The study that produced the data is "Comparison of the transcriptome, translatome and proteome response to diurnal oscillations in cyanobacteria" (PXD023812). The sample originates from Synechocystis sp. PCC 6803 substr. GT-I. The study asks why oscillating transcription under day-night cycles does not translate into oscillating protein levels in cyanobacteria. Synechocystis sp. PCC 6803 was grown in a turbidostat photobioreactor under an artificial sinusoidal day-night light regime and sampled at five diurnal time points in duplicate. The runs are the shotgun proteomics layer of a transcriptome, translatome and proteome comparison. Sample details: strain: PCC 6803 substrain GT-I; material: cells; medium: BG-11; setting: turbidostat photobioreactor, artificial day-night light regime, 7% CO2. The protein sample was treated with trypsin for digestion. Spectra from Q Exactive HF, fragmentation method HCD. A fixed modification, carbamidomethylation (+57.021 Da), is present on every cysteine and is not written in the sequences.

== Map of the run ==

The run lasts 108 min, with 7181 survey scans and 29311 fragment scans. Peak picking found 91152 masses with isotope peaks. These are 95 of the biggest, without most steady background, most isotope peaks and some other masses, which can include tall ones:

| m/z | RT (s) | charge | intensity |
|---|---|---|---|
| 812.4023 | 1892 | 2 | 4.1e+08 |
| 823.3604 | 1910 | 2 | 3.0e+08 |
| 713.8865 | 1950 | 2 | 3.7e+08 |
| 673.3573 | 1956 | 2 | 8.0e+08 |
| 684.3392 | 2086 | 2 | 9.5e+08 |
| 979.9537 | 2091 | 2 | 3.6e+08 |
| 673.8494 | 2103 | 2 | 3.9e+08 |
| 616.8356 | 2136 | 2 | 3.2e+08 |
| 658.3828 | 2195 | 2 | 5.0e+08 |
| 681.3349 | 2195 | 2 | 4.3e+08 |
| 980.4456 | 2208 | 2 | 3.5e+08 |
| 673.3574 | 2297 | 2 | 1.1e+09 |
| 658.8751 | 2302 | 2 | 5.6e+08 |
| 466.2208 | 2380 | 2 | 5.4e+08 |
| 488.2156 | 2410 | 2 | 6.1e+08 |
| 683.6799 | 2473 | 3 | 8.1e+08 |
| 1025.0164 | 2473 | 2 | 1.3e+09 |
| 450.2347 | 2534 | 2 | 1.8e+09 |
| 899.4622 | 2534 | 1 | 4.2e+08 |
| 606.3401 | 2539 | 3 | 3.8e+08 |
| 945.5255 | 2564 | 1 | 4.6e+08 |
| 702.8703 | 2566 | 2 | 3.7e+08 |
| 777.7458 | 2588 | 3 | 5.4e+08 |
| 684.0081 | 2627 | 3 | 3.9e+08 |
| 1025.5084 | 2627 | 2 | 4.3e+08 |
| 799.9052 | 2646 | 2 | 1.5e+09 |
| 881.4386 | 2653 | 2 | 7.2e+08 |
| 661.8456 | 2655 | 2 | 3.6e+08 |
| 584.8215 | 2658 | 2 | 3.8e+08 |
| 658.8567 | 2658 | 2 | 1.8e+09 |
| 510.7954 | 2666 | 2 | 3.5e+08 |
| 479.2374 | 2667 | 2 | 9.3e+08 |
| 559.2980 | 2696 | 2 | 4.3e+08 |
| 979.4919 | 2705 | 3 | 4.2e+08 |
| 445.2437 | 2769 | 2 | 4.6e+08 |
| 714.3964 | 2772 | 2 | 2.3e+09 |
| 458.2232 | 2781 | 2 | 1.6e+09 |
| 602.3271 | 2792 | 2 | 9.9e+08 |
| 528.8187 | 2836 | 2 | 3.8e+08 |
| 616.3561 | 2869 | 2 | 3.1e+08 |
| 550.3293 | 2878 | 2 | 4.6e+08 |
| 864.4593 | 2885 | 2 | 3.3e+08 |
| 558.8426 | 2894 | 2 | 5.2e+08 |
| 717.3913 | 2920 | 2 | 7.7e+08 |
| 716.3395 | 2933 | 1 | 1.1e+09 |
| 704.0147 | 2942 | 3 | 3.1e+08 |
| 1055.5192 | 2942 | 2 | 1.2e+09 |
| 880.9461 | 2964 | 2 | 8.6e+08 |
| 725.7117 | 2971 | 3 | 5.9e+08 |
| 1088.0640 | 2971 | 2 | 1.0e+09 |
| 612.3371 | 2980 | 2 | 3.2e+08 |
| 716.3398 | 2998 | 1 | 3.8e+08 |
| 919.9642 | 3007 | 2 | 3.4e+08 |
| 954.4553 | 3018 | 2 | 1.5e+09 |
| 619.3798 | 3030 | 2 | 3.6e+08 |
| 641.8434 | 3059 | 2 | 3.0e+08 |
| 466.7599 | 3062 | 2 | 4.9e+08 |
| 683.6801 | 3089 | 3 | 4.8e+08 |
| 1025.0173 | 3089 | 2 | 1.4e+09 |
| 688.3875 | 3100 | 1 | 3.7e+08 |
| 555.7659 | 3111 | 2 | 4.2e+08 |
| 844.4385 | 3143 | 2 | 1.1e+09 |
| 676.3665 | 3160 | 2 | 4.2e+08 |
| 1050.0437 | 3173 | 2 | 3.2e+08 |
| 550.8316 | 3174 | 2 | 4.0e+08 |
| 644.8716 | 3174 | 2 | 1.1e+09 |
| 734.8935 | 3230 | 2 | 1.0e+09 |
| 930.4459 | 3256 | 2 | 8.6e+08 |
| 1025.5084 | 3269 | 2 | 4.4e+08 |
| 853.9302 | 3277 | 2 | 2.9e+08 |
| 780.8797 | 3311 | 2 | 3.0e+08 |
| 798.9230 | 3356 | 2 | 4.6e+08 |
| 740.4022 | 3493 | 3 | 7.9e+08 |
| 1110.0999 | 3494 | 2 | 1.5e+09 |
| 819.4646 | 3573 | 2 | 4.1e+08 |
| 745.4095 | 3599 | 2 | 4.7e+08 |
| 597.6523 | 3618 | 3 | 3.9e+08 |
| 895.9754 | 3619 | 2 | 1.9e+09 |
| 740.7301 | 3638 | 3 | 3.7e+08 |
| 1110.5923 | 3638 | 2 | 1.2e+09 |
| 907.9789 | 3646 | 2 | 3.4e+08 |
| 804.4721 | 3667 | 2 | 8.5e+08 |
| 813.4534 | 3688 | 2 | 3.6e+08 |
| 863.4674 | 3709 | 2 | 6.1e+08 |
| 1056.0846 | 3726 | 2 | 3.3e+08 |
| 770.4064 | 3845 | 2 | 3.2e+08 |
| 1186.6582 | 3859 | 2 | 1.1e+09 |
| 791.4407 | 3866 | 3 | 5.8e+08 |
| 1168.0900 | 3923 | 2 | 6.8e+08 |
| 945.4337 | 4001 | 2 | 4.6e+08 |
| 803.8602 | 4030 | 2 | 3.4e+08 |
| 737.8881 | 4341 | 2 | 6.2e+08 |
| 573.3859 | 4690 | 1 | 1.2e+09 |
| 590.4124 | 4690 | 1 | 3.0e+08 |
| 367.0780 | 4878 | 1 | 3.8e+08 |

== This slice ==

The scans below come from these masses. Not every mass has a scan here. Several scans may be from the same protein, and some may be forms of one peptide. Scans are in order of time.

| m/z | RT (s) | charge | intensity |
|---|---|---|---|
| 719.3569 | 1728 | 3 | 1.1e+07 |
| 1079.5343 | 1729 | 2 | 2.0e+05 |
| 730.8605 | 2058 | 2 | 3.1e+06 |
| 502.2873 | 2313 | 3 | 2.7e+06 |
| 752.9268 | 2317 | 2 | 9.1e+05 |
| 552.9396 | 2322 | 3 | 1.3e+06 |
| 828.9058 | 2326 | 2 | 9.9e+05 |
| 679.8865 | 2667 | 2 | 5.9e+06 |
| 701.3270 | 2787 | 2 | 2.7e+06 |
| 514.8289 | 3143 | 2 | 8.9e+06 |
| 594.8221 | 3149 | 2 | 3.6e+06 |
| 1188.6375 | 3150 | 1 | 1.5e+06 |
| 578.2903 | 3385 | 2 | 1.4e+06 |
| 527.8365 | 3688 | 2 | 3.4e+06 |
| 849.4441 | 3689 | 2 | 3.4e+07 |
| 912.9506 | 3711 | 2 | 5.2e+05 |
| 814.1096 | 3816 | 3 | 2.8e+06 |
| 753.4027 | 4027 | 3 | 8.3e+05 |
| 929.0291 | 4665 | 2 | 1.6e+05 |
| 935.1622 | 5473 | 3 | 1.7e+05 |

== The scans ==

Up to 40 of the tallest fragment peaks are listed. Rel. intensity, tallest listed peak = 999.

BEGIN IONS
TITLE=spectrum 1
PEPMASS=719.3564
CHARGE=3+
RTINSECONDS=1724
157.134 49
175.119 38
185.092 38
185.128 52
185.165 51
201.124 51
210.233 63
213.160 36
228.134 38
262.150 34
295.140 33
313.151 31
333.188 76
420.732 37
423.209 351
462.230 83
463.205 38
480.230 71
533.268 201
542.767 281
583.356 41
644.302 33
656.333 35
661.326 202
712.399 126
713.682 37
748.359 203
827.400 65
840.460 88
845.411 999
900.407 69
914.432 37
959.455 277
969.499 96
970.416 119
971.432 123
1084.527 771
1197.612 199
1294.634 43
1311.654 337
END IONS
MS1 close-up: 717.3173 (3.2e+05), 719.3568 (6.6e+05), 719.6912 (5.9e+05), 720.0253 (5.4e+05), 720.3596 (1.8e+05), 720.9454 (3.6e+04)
Peak labels:
  175.119 y1 +R
  262.150 y2 +S
  333.188 y3 +A
  462.230 y4 +E
  533.268 y5 +A
  661.326 y6 +Q
  748.359 y7 +S
  845.411 y8 +P
  423.209 y8^2
  959.455 y9 +N
  480.230 y9^2
  185.128 b2 +IA
  583.356 b5 +ERI
  712.399 b6 +E
  840.460 b7 +Q
  420.732 b7^2
  969.499 b8 +E
  1084.527 b9 +D
  542.767 b9^2
  1197.612 b10 +I
  1311.654 b11 +N
  656.333 b11^2
  644.302 y6-NH3
  827.400 y8-H2O
  1294.634 b11-NH3
  157.134 a2
  713.682 parent-NH3^3
  185.092 PS internal
  228.134 IN internal
  295.140 PSQ-H2O internal
  313.151 PSQ internal
First choice: IAERIEQEDINPSQAEASR [0.99]
From: Pyruvate kinase 2 (pyk2, P73534)

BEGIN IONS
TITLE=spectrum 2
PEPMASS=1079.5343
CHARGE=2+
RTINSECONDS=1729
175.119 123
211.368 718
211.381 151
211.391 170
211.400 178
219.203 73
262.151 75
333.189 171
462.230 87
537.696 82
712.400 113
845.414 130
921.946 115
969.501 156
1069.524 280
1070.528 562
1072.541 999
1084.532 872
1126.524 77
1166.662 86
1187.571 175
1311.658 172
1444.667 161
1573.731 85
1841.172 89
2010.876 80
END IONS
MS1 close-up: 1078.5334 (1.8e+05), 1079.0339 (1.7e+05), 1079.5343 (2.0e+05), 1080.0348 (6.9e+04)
Peak labels:
  175.119 y1 +R
  262.151 y2 +S
  333.189 y3 +A
  462.230 y4 +E
  845.414 y8
  1072.541 y10 +IN
  1187.571 y11 +D
  1444.667 y13 +QE
  1573.731 y14 +E
  921.946 y16^2 +RI
  712.400 b6
  969.501 b8 +QE
  1084.532 b9 +D
  1311.658 b11 +IN
  1069.524 parent-H2O^2
First choice: IAERIEQEDINPSQAEASR isolated at M+2 [0.99]
From: Pyruvate kinase 2 (pyk2, P73534)

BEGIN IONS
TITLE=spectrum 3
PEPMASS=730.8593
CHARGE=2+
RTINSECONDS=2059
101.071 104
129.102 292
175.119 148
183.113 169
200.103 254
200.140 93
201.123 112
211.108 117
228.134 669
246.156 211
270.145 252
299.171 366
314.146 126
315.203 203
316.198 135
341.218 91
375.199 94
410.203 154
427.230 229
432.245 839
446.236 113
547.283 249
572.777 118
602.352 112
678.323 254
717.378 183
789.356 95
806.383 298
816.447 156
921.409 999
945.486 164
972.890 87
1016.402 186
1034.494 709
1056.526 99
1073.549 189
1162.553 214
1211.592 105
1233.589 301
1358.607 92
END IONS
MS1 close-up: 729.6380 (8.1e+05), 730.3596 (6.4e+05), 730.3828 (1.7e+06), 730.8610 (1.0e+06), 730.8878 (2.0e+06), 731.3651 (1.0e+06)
Peak labels:
  175.119 y1 +R
  246.156 y2 +A
  375.199 y3 +E
  446.236 y4 +A
  547.283 y5 +T
  678.323 y6 +M
  806.383 y7 +Q
  921.409 y8 +D
  1034.494 y9 +I
  1162.553 y10 +Q
  1233.589 y11 +A
  228.134 b2 +LN
  299.171 b3 +A
  427.230 b4 +Q
  789.356 y7-NH3
  572.777 y10-H2O^2
  211.108 b2-NH3
  410.203 b4-NH3
  200.140 a2
  200.103 AQ internal
  314.146 NAQ internal
  101.071 imm. Q
First choice: LNAQIDQMTAEAR [0.99]
From: Sll1863 protein (sll1863, P74485)
Apparently also in the isolation window: LSSVQEVDGIPTSK, 2+, precursor 730.39. Ions: b2 201.123, y4 432.245, y6 602.352, y7 717.378, y8 816.447, y9 945.486, y10 1073.549

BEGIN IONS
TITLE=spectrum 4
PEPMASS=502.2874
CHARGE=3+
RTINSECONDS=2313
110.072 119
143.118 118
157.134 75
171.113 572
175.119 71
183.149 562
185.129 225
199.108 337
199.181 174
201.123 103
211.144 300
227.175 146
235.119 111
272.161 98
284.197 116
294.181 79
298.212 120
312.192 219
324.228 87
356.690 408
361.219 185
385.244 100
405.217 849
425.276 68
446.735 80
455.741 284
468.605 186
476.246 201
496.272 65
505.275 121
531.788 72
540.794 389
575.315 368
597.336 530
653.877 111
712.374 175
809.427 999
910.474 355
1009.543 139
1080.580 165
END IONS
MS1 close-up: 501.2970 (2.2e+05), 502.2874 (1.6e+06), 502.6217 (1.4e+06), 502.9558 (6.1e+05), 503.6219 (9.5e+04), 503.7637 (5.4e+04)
Peak labels:
  175.119 y1 +R
  361.219 y3 +VS
  476.246 y4 +D
  575.315 y5 +V
  712.374 y6 +H
  356.690 y6^2
  809.427 y7 +P
  405.217 y7^2
  910.474 y8 +T
  455.741 y8^2
  1009.543 y9 +V
  505.275 y9^2
  1080.580 y10 +A
  540.794 y10^2
  597.336 y11^2 +L
  653.877 y12^2 +I
  468.605 y13^3 +P
  199.108 b2 +TP
  312.192 b3 +I
  425.276 b4 +L
  446.735 y8-H2O^2
  496.272 y9-H2O^2
  531.788 y10-H2O^2
  294.181 b3-H2O
  171.113 a2
  284.197 a3
  157.134 LA-CO internal
  183.149 PI-CO internal
  185.129 LA internal
  199.181 IL-CO internal
  201.123 VT internal
  211.144 PI internal
  227.175 IL internal
  235.119 PH internal
  272.161 AVT internal
  298.212 ILA internal
  324.228 PIL internal
  385.244 LAVT internal
  110.072 imm. H
First choice: TPILAVTPHVDVSR [0.99]
From: Pyruvate kinase 2 (pyk2, P73534)

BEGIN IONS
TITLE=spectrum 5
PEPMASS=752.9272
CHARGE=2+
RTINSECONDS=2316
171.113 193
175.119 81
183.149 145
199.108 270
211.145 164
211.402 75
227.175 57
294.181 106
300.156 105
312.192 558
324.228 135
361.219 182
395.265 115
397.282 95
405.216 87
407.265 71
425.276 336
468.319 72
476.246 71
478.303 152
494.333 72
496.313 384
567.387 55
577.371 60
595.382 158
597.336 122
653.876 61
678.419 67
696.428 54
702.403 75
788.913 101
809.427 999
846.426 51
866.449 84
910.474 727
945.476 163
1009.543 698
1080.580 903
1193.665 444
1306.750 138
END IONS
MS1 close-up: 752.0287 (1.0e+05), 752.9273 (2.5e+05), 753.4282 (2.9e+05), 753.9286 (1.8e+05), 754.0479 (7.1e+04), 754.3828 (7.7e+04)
Same neutral mass as scan 4, in a different charge state and at about the same time. Recurring here: scan 4's y4, y7, y7^2, y8, y9, y10, y11^2 and y12^2.
Peak labels:
  175.119 y1 +R
  361.219 y3 +VS
  476.246 y4 +D
  809.427 y7 +PHV
  405.216 y7^2
  910.474 y8 +T
  1009.543 y9 +V
  1080.580 y10 +A
  1193.665 y11 +L
  597.336 y11^2
  1306.750 y12 +I
  653.876 y12^2
  702.403 y13^2 +P
  199.108 b2 +TP
  312.192 b3 +I
  425.276 b4 +L
  496.313 b5 +A
  595.382 b6 +V
  696.428 b7 +T
  294.181 b3-H2O
  407.265 b4-H2O
  478.303 b5-H2O
  577.371 b6-H2O
  678.419 b7-H2O
  171.113 a2
  397.282 a4
  468.319 a5
  567.387 a6
  183.149 PI-CO internal
  211.145 PI internal
  227.175 IL internal
  324.228 PIL internal
  395.265 PILA internal
  494.333 PILAV internal
First choice: TPILAVTPHVDVSR [0.99]
From: Pyruvate kinase 2 (pyk2, P73534)

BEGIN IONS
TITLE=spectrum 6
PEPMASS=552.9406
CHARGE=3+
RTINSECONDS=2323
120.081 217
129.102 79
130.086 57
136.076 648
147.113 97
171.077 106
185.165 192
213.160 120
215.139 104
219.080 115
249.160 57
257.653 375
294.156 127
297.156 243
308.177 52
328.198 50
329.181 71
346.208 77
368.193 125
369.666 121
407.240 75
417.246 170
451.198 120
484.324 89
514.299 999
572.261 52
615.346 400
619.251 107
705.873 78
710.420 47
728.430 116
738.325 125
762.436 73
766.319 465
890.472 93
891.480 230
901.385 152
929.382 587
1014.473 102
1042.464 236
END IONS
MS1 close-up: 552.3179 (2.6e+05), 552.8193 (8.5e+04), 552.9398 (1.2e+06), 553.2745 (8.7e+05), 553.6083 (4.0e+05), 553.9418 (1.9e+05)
Peak labels:
  147.113 y1 +K
  346.208 y3 +QA
  417.246 y4 +A
  514.299 y5 +P
  257.653 y5^2
  615.346 y6 +T
  308.177 y6^2
  728.430 y7 +L
  705.873 y12^2
  619.251 b5
  766.319 b6 +F
  929.382 b7 +Y
  1042.464 b8 +L
  572.261 b9^2 +T
  129.102 y1-H2O
  130.086 y1-NH3
  328.198 y3-H2O
  329.181 y3-NH3
  710.420 y7-H2O
  219.080 a2
  738.325 a6
  901.385 a7
  1014.473 a8
  215.139 LT internal
  297.156 PAQ internal
  368.193 PAQA internal
  120.081 imm. F
  136.076 imm. Y
First choice: DMDRTFYLTPAQAK [0.99]
From: Putative ATP-dependent Clp protease proteolytic subunit-like (clpR, P74466)

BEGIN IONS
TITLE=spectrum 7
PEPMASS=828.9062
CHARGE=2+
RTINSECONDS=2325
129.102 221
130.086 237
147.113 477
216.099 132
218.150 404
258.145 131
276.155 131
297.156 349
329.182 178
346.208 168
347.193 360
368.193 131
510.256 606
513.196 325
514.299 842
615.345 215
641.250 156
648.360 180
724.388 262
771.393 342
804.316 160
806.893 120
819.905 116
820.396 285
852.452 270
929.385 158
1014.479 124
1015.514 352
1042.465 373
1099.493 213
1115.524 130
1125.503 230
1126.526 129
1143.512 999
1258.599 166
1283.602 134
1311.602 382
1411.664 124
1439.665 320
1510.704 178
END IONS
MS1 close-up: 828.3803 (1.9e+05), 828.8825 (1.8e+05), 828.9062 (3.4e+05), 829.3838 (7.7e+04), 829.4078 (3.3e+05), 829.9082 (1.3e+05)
Same neutral mass as scan 6, at another charge and at about the same time. Recurring here: that scan's b7, b8, y1, y3, y5 and y6.
Peak labels:
  147.113 y1 +K
  218.150 y2 +A
  346.208 y3 +Q
  514.299 y5 +PA
  615.345 y6 +T
  648.360 y11^2
  771.393 y13^2 +MD
  929.385 b7
  1042.465 b8 +L
  1143.512 b9 +T
  1311.602 b11 +PA
  1439.665 b12 +Q
  1510.704 b13 +A
  129.102 y1-H2O
  130.086 y1-NH3
  329.182 y3-NH3
  1125.503 b9-H2O
  1115.524 a9
  1283.602 a11
  1411.664 a12
  819.905 parent-H2O^2
  820.396 parent-NH3^2
  297.156 PAQ internal
  368.193 PAQA internal
First choice: DMDRTFYLTPAQAK [0.99]
From: Putative ATP-dependent Clp protease proteolytic subunit-like (clpR, P74466)

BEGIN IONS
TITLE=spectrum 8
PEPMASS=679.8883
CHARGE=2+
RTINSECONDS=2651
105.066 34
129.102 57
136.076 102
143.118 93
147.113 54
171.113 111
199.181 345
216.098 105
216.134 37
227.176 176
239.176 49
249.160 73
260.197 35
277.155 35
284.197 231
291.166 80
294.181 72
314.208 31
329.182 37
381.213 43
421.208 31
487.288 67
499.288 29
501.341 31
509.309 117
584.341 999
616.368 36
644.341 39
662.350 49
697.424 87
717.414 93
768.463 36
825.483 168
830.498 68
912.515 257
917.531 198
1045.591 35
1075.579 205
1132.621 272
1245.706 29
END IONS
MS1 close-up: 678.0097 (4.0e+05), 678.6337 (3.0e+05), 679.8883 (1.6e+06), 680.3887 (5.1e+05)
Peak labels:
  291.166 y3 +SKG
  487.288 y5 +PV
  584.341 y6 +P
  697.424 y7 +L
  768.463 y8 +A
  825.483 y9 +G
  912.515 y10 +S
  1075.579 y11 +Y
  171.113 b2 +GL
  284.197 b3 +I
  662.350 b7
  644.341 b7-H2O
  143.118 a2
  199.181 LI-CO internal
  216.098 SGA internal
  216.134 SK internal
  227.176 LI internal
  249.160 IY-CO internal
  277.155 IY internal
  294.181 PPV internal
  329.182 SGAL internal
  381.213 PPVS internal
  421.208 IYSG internal
  509.309 PPVSK internal
  136.076 imm. Y
First choice: GLIYSGALPPVSKG [0.99]
From: Pyruvate kinase 2 (pyk2, P73534)

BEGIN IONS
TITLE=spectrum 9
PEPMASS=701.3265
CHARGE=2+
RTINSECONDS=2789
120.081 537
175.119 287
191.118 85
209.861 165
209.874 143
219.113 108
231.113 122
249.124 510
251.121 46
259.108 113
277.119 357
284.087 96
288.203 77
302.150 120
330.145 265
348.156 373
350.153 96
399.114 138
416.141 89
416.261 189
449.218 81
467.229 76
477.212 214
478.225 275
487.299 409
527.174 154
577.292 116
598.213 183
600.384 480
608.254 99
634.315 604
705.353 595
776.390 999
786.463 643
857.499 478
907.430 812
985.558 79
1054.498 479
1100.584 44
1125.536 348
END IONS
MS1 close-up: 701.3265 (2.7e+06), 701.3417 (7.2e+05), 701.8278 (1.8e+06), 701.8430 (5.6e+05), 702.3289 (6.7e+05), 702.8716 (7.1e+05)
Peak labels:
  175.119 y1 +R
  478.225 y4 +SSE
  577.292 y5 +V
  634.315 y6 +G
  705.353 y7 +A
  776.390 y8 +A
  907.430 y9 +M
  1054.498 y10 +F
  1125.536 y11 +A
  277.119 b2 +EF
  348.156 b3 +A
  259.108 b2-H2O
  330.145 b3-H2O
  477.212 b4-H2O
  608.254 b5-H2O
  249.124 a2
  191.118 FA-CO internal
  219.113 FA internal
  350.153 AFM internal
  120.081 imm. F
First choice: EFAFMAAGVSSER [0.99]
From: Bifunctional arginine dihydrolase/ornithine cyclodeaminase ArgZ (argZ, P74535)
Apparently also in the isolation window: EGDDQAWLAQIR, 2+, precursor 701.34. Ions: y2 288.203, y3 416.261, y4 487.299, y5 600.384, y6 786.463, y7 857.499, y8 985.558, y9 1100.584

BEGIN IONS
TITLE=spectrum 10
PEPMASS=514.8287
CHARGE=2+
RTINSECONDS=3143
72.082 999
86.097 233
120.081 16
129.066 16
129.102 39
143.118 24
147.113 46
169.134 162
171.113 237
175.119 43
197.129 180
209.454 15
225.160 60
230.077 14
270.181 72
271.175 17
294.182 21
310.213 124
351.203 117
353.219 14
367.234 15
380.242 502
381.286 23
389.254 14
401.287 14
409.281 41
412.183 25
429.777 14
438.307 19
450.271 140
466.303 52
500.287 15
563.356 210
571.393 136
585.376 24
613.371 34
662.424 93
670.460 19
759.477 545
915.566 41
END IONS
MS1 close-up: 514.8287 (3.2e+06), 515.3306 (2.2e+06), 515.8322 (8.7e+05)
Peak labels:
  147.113 y1 +K
  294.182 y2 +F
  351.203 y3 +G
  450.271 y4 +V
  563.356 y5 +I
  662.424 y6 +V
  759.477 y7 +P
  380.242 y7^2
  429.777 y8^2 +V
  915.566 y9 +G
  171.113 b2 +LG
  270.181 b3 +V
  367.234 b4 +P
  466.303 b5 +V
  129.102 y1-H2O
  143.118 a2
  438.307 a5
  169.134 VP-CO internal
  197.129 VP internal
  310.213 PVI internal
  353.219 GVPV internal
  409.281 VPVI internal
  613.371 PVIVGF internal
  72.082 imm. V
  86.097 imm. L/I
  120.081 imm. F
First choice: LGVPVIVGFK [0.99]
From: Pyruvate kinase 2 (pyk2, P73534)

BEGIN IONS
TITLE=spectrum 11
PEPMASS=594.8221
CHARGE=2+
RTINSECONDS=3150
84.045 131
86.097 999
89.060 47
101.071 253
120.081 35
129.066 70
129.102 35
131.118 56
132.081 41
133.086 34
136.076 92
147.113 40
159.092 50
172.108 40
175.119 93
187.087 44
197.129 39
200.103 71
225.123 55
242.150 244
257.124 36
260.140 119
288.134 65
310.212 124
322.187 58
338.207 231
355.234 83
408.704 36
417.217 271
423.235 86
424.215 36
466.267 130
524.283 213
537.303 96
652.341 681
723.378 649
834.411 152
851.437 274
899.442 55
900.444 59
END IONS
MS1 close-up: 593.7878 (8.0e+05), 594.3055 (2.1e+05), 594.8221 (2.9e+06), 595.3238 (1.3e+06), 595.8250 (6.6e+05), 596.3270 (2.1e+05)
Peak labels:
  175.119 y1 +R
  322.187 y2 +F
  423.235 y3 +T
  524.283 y4 +T
  652.341 y6 +GA
  723.378 y7 +A
  851.437 y8 +Q
  225.123 b2 +[-17.0265]-QL
  338.207 b3 +I
  466.267 b4 +Q
  537.303 b5 +A
  834.411 y8-NH3
  417.217 y8-H2O^2
  84.045 a1
  197.129 a2
  310.212 a3
  129.066 AG internal
  172.108 QA-CO internal
  200.103 QA internal
  242.150 IQ internal
  257.124 QAG internal
  355.234 LIQ internal
  86.097 imm. L/I
  101.071 imm. Q
  120.081 imm. F
First choice: [-17.0265]-QLIQAGATTFR [0.99]
From: Pyruvate kinase 2 (pyk2, P73534)

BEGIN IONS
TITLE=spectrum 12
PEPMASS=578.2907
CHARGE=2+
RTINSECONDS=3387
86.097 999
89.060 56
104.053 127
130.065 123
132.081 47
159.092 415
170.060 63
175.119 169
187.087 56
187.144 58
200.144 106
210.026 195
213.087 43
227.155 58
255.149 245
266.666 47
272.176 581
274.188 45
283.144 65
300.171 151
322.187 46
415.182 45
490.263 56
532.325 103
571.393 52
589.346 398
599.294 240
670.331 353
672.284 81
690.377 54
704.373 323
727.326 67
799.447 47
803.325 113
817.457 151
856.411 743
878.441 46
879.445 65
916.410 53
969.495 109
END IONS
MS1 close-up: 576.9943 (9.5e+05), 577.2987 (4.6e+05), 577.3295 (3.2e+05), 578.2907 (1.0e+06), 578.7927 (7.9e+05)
Peak labels:
  175.119 y1 +R
  322.187 y2 +F
  599.294 y5 +GYG
  670.331 y6 +A
  856.411 y7 +W
  969.495 y8 +L
  300.171 b2 +WL
  272.176 a2
  86.097 imm. L/I
  159.092 imm. W
First choice: WLWAGYGFR [0.99]
From: Bifunctional arginine dihydrolase/ornithine cyclodeaminase ArgZ (argZ, P74535)

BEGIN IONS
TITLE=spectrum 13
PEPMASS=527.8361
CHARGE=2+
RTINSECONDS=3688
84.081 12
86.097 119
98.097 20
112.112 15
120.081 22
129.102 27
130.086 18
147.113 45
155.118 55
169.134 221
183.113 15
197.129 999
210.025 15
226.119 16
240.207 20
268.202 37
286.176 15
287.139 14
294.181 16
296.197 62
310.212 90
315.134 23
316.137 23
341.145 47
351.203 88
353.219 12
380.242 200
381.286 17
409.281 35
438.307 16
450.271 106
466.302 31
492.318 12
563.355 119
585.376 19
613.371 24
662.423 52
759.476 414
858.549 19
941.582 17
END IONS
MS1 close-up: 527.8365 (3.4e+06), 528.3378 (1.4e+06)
Relative to scan 10, this peptide measures about 26.01 Da heavier. Recurring here: scan 10's y1, y2, y3, y4, y5, y6, y7 and y7^2. Moved by the same mass: scan 10's b2 to 197.129, b3 to 296.197, b5 to 492.318.
Peak labels:
  147.113 y1 +K
  294.181 y2 +F
  351.203 y3 +G
  450.271 y4 +V
  563.355 y5 +I
  662.423 y6 +V
  759.476 y7 +P
  380.242 y7^2
  858.549 y8 +V
  197.129 b2 +[+26.0157]-LG
  296.197 b3 +V
  492.318 b5 +PV
  129.102 y1-H2O
  130.086 y1-NH3
  112.112 a1
  169.134 a2
  268.202 a3
  310.212 PVI internal
  353.219 GVPV internal
  409.281 VPVI internal
  466.302 PVIVG internal
  613.371 PVIVGF internal
  84.081 imm. K-NH3
  86.097 imm. L/I
  120.081 imm. F
First choice: [+26.0157]-LGVPVIVGFK [0.70]
From: Pyruvate kinase 2 (pyk2, P73534), if the peptide is right

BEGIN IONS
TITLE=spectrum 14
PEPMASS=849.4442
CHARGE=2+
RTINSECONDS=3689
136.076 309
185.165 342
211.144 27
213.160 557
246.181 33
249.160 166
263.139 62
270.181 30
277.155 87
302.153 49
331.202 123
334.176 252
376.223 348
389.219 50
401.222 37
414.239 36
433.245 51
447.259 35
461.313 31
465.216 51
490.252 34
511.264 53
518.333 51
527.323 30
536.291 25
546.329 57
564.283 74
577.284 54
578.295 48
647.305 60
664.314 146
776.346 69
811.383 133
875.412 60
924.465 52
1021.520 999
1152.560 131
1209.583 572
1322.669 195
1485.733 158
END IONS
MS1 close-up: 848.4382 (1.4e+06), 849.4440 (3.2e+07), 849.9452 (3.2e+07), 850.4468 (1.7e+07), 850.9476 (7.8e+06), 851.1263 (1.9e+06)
Peak labels:
  246.181 y2 +VK
  490.252 y4 +DE
  577.284 y5 +S
  664.314 y6 +S
  811.383 y7 +F
  924.465 y8 +L
  1021.520 y9 +P
  511.264 y9^2
  1152.560 y10 +M
  1209.583 y11 +G
  1322.669 y12 +L
  1485.733 y13 +Y
  213.160 b2 +IV
  376.223 b3 +Y
  546.329 b5 +LG
  185.165 a2
  518.333 a5
  211.144 PL internal
  249.160 YL-CO internal
  263.139 VY internal
  277.155 YL internal
  302.153 LGM internal
  334.176 YLG internal
  433.245 VYLG internal
  465.216 YLGM internal
  647.305 PLFSSD internal
  136.076 imm. Y
First choice: IVYLGMPLFSSDEVK [0.99]
From: Putative ATP-dependent Clp protease proteolytic subunit-like (clpR, P74466)

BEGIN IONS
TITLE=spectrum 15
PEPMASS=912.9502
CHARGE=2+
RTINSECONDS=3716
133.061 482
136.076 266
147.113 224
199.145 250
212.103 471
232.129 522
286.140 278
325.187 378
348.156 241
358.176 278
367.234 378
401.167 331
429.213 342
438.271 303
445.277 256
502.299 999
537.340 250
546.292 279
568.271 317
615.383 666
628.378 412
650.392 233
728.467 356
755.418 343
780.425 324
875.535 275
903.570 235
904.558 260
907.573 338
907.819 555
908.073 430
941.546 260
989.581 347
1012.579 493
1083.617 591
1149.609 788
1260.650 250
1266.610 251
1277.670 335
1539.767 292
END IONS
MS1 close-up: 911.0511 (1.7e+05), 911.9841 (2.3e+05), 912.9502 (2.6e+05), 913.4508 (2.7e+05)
Peak labels:
  147.113 y1 +K
  445.277 y4 +GQI
  502.299 y5 +G
  615.383 y6 +L
  728.467 y7 +L
  875.535 y8 +F
  438.271 y8^2
  989.581 y9 +N
  1149.609 y10 +C
  1277.670 y11 +Q
  1539.767 y13 +DF
  286.140 b3 +DGI
  401.167 b4 +D
  1260.650 y11-NH3
First choice: DGIDFQCNFLLGGQIK [0.99]
From: Sll0069 protein (sll0069, Q55137)

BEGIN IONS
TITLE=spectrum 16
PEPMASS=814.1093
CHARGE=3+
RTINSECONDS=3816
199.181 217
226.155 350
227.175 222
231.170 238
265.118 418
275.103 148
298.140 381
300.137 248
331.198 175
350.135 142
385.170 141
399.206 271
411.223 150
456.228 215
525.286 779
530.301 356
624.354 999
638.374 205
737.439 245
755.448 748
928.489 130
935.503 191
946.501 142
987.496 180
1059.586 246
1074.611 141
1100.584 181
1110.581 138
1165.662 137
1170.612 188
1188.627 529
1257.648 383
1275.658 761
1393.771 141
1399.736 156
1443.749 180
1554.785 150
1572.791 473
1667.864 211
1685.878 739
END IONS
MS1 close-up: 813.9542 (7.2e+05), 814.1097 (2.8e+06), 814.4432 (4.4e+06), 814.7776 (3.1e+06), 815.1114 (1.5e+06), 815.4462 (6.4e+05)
Peak labels:
  231.170 y2 +VI
  530.301 y5 +PMA
  755.448 y7 +PK
  1165.662 y11
  1074.611 y20^2
  350.135 b3 +EYG
  946.501 b8
  1059.586 b9 +L
  1188.627 b10 +E
  1275.658 b11 +S
  1443.749 b13 +PA
  1572.791 b14 +E
  1685.878 b15 +L
  275.103 b2-H2O
  928.489 b8-H2O
  1170.612 b10-H2O
  1257.648 b11-H2O
  1554.785 b14-H2O
  1667.864 b15-H2O
  265.118 a2
  199.181 LI-CO internal
  226.155 PK internal
  227.175 LI internal
  298.140 PAE internal
  300.137 PMA internal
  385.170 ESPA internal
  399.206 PMAV internal
  411.223 PAEL internal
  525.286 PKPMA internal
  624.354 PKPMAV internal
First choice: EYGLIDRVLESPAELPKPMAVI [0.99]
From: Putative ATP-dependent Clp protease proteolytic subunit-like (clpR, P74466)

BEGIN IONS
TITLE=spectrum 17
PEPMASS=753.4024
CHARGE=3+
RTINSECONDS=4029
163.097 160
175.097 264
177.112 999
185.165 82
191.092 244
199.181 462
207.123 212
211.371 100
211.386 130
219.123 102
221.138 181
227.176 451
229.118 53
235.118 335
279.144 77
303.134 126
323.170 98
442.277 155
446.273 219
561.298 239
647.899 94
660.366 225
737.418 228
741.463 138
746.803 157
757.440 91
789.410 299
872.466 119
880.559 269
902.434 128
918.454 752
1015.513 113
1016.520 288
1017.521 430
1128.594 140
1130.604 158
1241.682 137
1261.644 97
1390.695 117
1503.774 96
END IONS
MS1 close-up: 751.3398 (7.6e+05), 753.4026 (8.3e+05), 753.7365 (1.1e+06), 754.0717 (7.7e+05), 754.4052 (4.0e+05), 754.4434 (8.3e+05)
Peak labels:
  446.273 y4
  561.298 y5 +D
  660.366 y6 +V
  789.410 y7 +E
  918.454 y8 +E
  1017.521 y9 +V
  1130.604 y10 +L
  1261.644 y11 +M
  1390.695 y12 +E
  1503.774 y13 +L
  1016.520 y18^2
  227.176 b2 +IL
  1128.594 b10
  1241.682 b11 +L
  737.418 b7-H2O
  199.181 a2
  229.118 LD internal
First choice: ILLDDGKLEMLVEEVDTVAR [0.99]
From: Pyruvate kinase 2 (pyk2, P73534)

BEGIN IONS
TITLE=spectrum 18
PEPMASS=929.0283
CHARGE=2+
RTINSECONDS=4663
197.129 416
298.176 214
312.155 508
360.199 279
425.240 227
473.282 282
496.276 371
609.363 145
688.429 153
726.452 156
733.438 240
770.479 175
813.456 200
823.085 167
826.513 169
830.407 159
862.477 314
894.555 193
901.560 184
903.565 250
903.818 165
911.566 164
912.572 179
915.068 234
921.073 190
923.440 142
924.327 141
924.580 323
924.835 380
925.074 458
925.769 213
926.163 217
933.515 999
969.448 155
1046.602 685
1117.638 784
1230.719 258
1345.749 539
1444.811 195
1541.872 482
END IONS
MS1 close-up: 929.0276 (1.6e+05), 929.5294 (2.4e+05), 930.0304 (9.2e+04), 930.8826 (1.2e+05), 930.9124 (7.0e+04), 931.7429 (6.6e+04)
Peak labels:
  360.199 y3 +GQR
  473.282 y4 +L
  733.438 y6 +FI
  862.477 y7 +E
  933.515 y8 +A
  1046.602 y9 +I
  1117.638 y10 +A
  1230.719 y11 +L
  1345.749 y12 +D
  1444.811 y13 +V
  1541.872 y14 +P
  813.456 y15-NH3^2
  197.129 b2-H2O
  298.176 b3-H2O
  312.155 PVD internal
  425.240 PVDL internal
  496.276 PVDLA internal
  609.363 PVDLAI internal
First choice: ITTPVDLAIAEFILGQR [0.99]
From: 2-C-methyl-D-erythritol 4-phosphate cytidylyltransferase (ispD, P74323)

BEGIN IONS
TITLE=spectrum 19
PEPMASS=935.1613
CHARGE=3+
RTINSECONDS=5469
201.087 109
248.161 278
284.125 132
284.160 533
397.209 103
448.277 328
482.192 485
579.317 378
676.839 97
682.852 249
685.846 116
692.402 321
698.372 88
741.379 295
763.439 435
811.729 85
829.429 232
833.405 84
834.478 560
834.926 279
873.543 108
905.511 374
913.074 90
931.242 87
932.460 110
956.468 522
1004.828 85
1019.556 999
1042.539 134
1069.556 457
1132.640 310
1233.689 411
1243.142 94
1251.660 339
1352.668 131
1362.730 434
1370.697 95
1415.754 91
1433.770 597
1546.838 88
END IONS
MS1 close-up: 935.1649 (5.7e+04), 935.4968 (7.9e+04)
Peak labels:
  248.161 y2 +TK
  448.277 y4 +SL
  579.317 y5 +M
  692.402 y6 +I
  763.439 y7 +A
  834.478 y8 +A
  905.511 y9 +A
  1019.556 y10 +N
  1132.640 y11 +L
  1233.689 y12 +T
  1362.730 y13 +E
  1433.770 y14 +A
  1251.660 y25^2
  698.372 b7
  1042.539 b11
  1415.754 y14-H2O
  1243.142 y25-NH3^2
  284.160 b3-H2O
  201.087 AE internal
  284.125 PN[+0.9840]A internal
  397.209 IPN[+0.9840]A internal
First choice: TSIPN[+0.9840]AISSAVSQIAETLNAAAIMSLTK [0.95]
From: Pyruvate kinase 2 (pyk2, P73534)

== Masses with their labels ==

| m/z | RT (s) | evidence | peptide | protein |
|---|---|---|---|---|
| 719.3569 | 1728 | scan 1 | IAERIEQEDINPSQAEASR | pyk2 |
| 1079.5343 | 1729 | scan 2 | IAERIEQEDINPSQAEASR isolated at M+2 | pyk2 |
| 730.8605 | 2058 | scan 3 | LNAQIDQMTAEAR | Sll1863 protein (P74485) |
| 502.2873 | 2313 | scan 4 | TPILAVTPHVDVSR | pyk2 |
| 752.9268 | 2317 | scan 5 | TPILAVTPHVDVSR | pyk2 |
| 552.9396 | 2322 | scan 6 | DMDRTFYLTPAQAK | clpR |
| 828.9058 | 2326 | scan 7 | DMDRTFYLTPAQAK | clpR |
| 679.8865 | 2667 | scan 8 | GLIYSGALPPVSKG | pyk2 |
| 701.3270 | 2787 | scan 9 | EFAFMAAGVSSER | argZ |
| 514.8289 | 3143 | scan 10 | LGVPVIVGFK | pyk2 |
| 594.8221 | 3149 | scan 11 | [-17.0265]-QLIQAGATTFR | pyk2 |
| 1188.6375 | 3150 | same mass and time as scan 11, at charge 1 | [-17.0265]-QLIQAGATTFR | pyk2 |
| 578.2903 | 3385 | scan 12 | WLWAGYGFR | argZ |
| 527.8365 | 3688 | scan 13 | [+26.0157]-LGVPVIVGFK (uncertain) | pyk2, if the peptide is right |
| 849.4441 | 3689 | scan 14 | IVYLGMPLFSSDEVK | clpR |
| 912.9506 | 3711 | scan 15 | DGIDFQCNFLLGGQIK | Sll0069 protein (Q55137) |
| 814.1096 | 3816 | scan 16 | EYGLIDRVLESPAELPKPMAVI | clpR |
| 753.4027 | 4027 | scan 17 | ILLDDGKLEMLVEEVDTVAR | pyk2 |
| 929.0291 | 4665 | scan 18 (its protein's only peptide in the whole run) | ITTPVDLAIAEFILGQR | ispD (rests on one peptide) |
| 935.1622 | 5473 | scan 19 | TSIPN[+0.9840]AISSAVSQIAETLNAAAIMSLTK | pyk2 |

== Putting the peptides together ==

- Scans 1, 2, 4, 5, 8, 10, 11, 17 and 19: 7 peptides of Pyruvate kinase 2 (pyk2, P73534). These scans cover residues 28-38, 129-148, 338-384, 399-412, 550-559 and 578-591 of its 591 residues. Scan 13 may belong here too.
- Scans 6, 7, 14 and 16: 3 peptides of Putative ATP-dependent Clp protease proteolytic subunit-like (clpR, P74466). These scans cover residues 32-46 and 190-225 of its 225 residues.
- Scans 9 and 12: 2 peptides of Bifunctional arginine dihydrolase/ornithine cyclodeaminase ArgZ (argZ, P74535). These scans cover residues 131-139 and 457-469 of its 705 residues.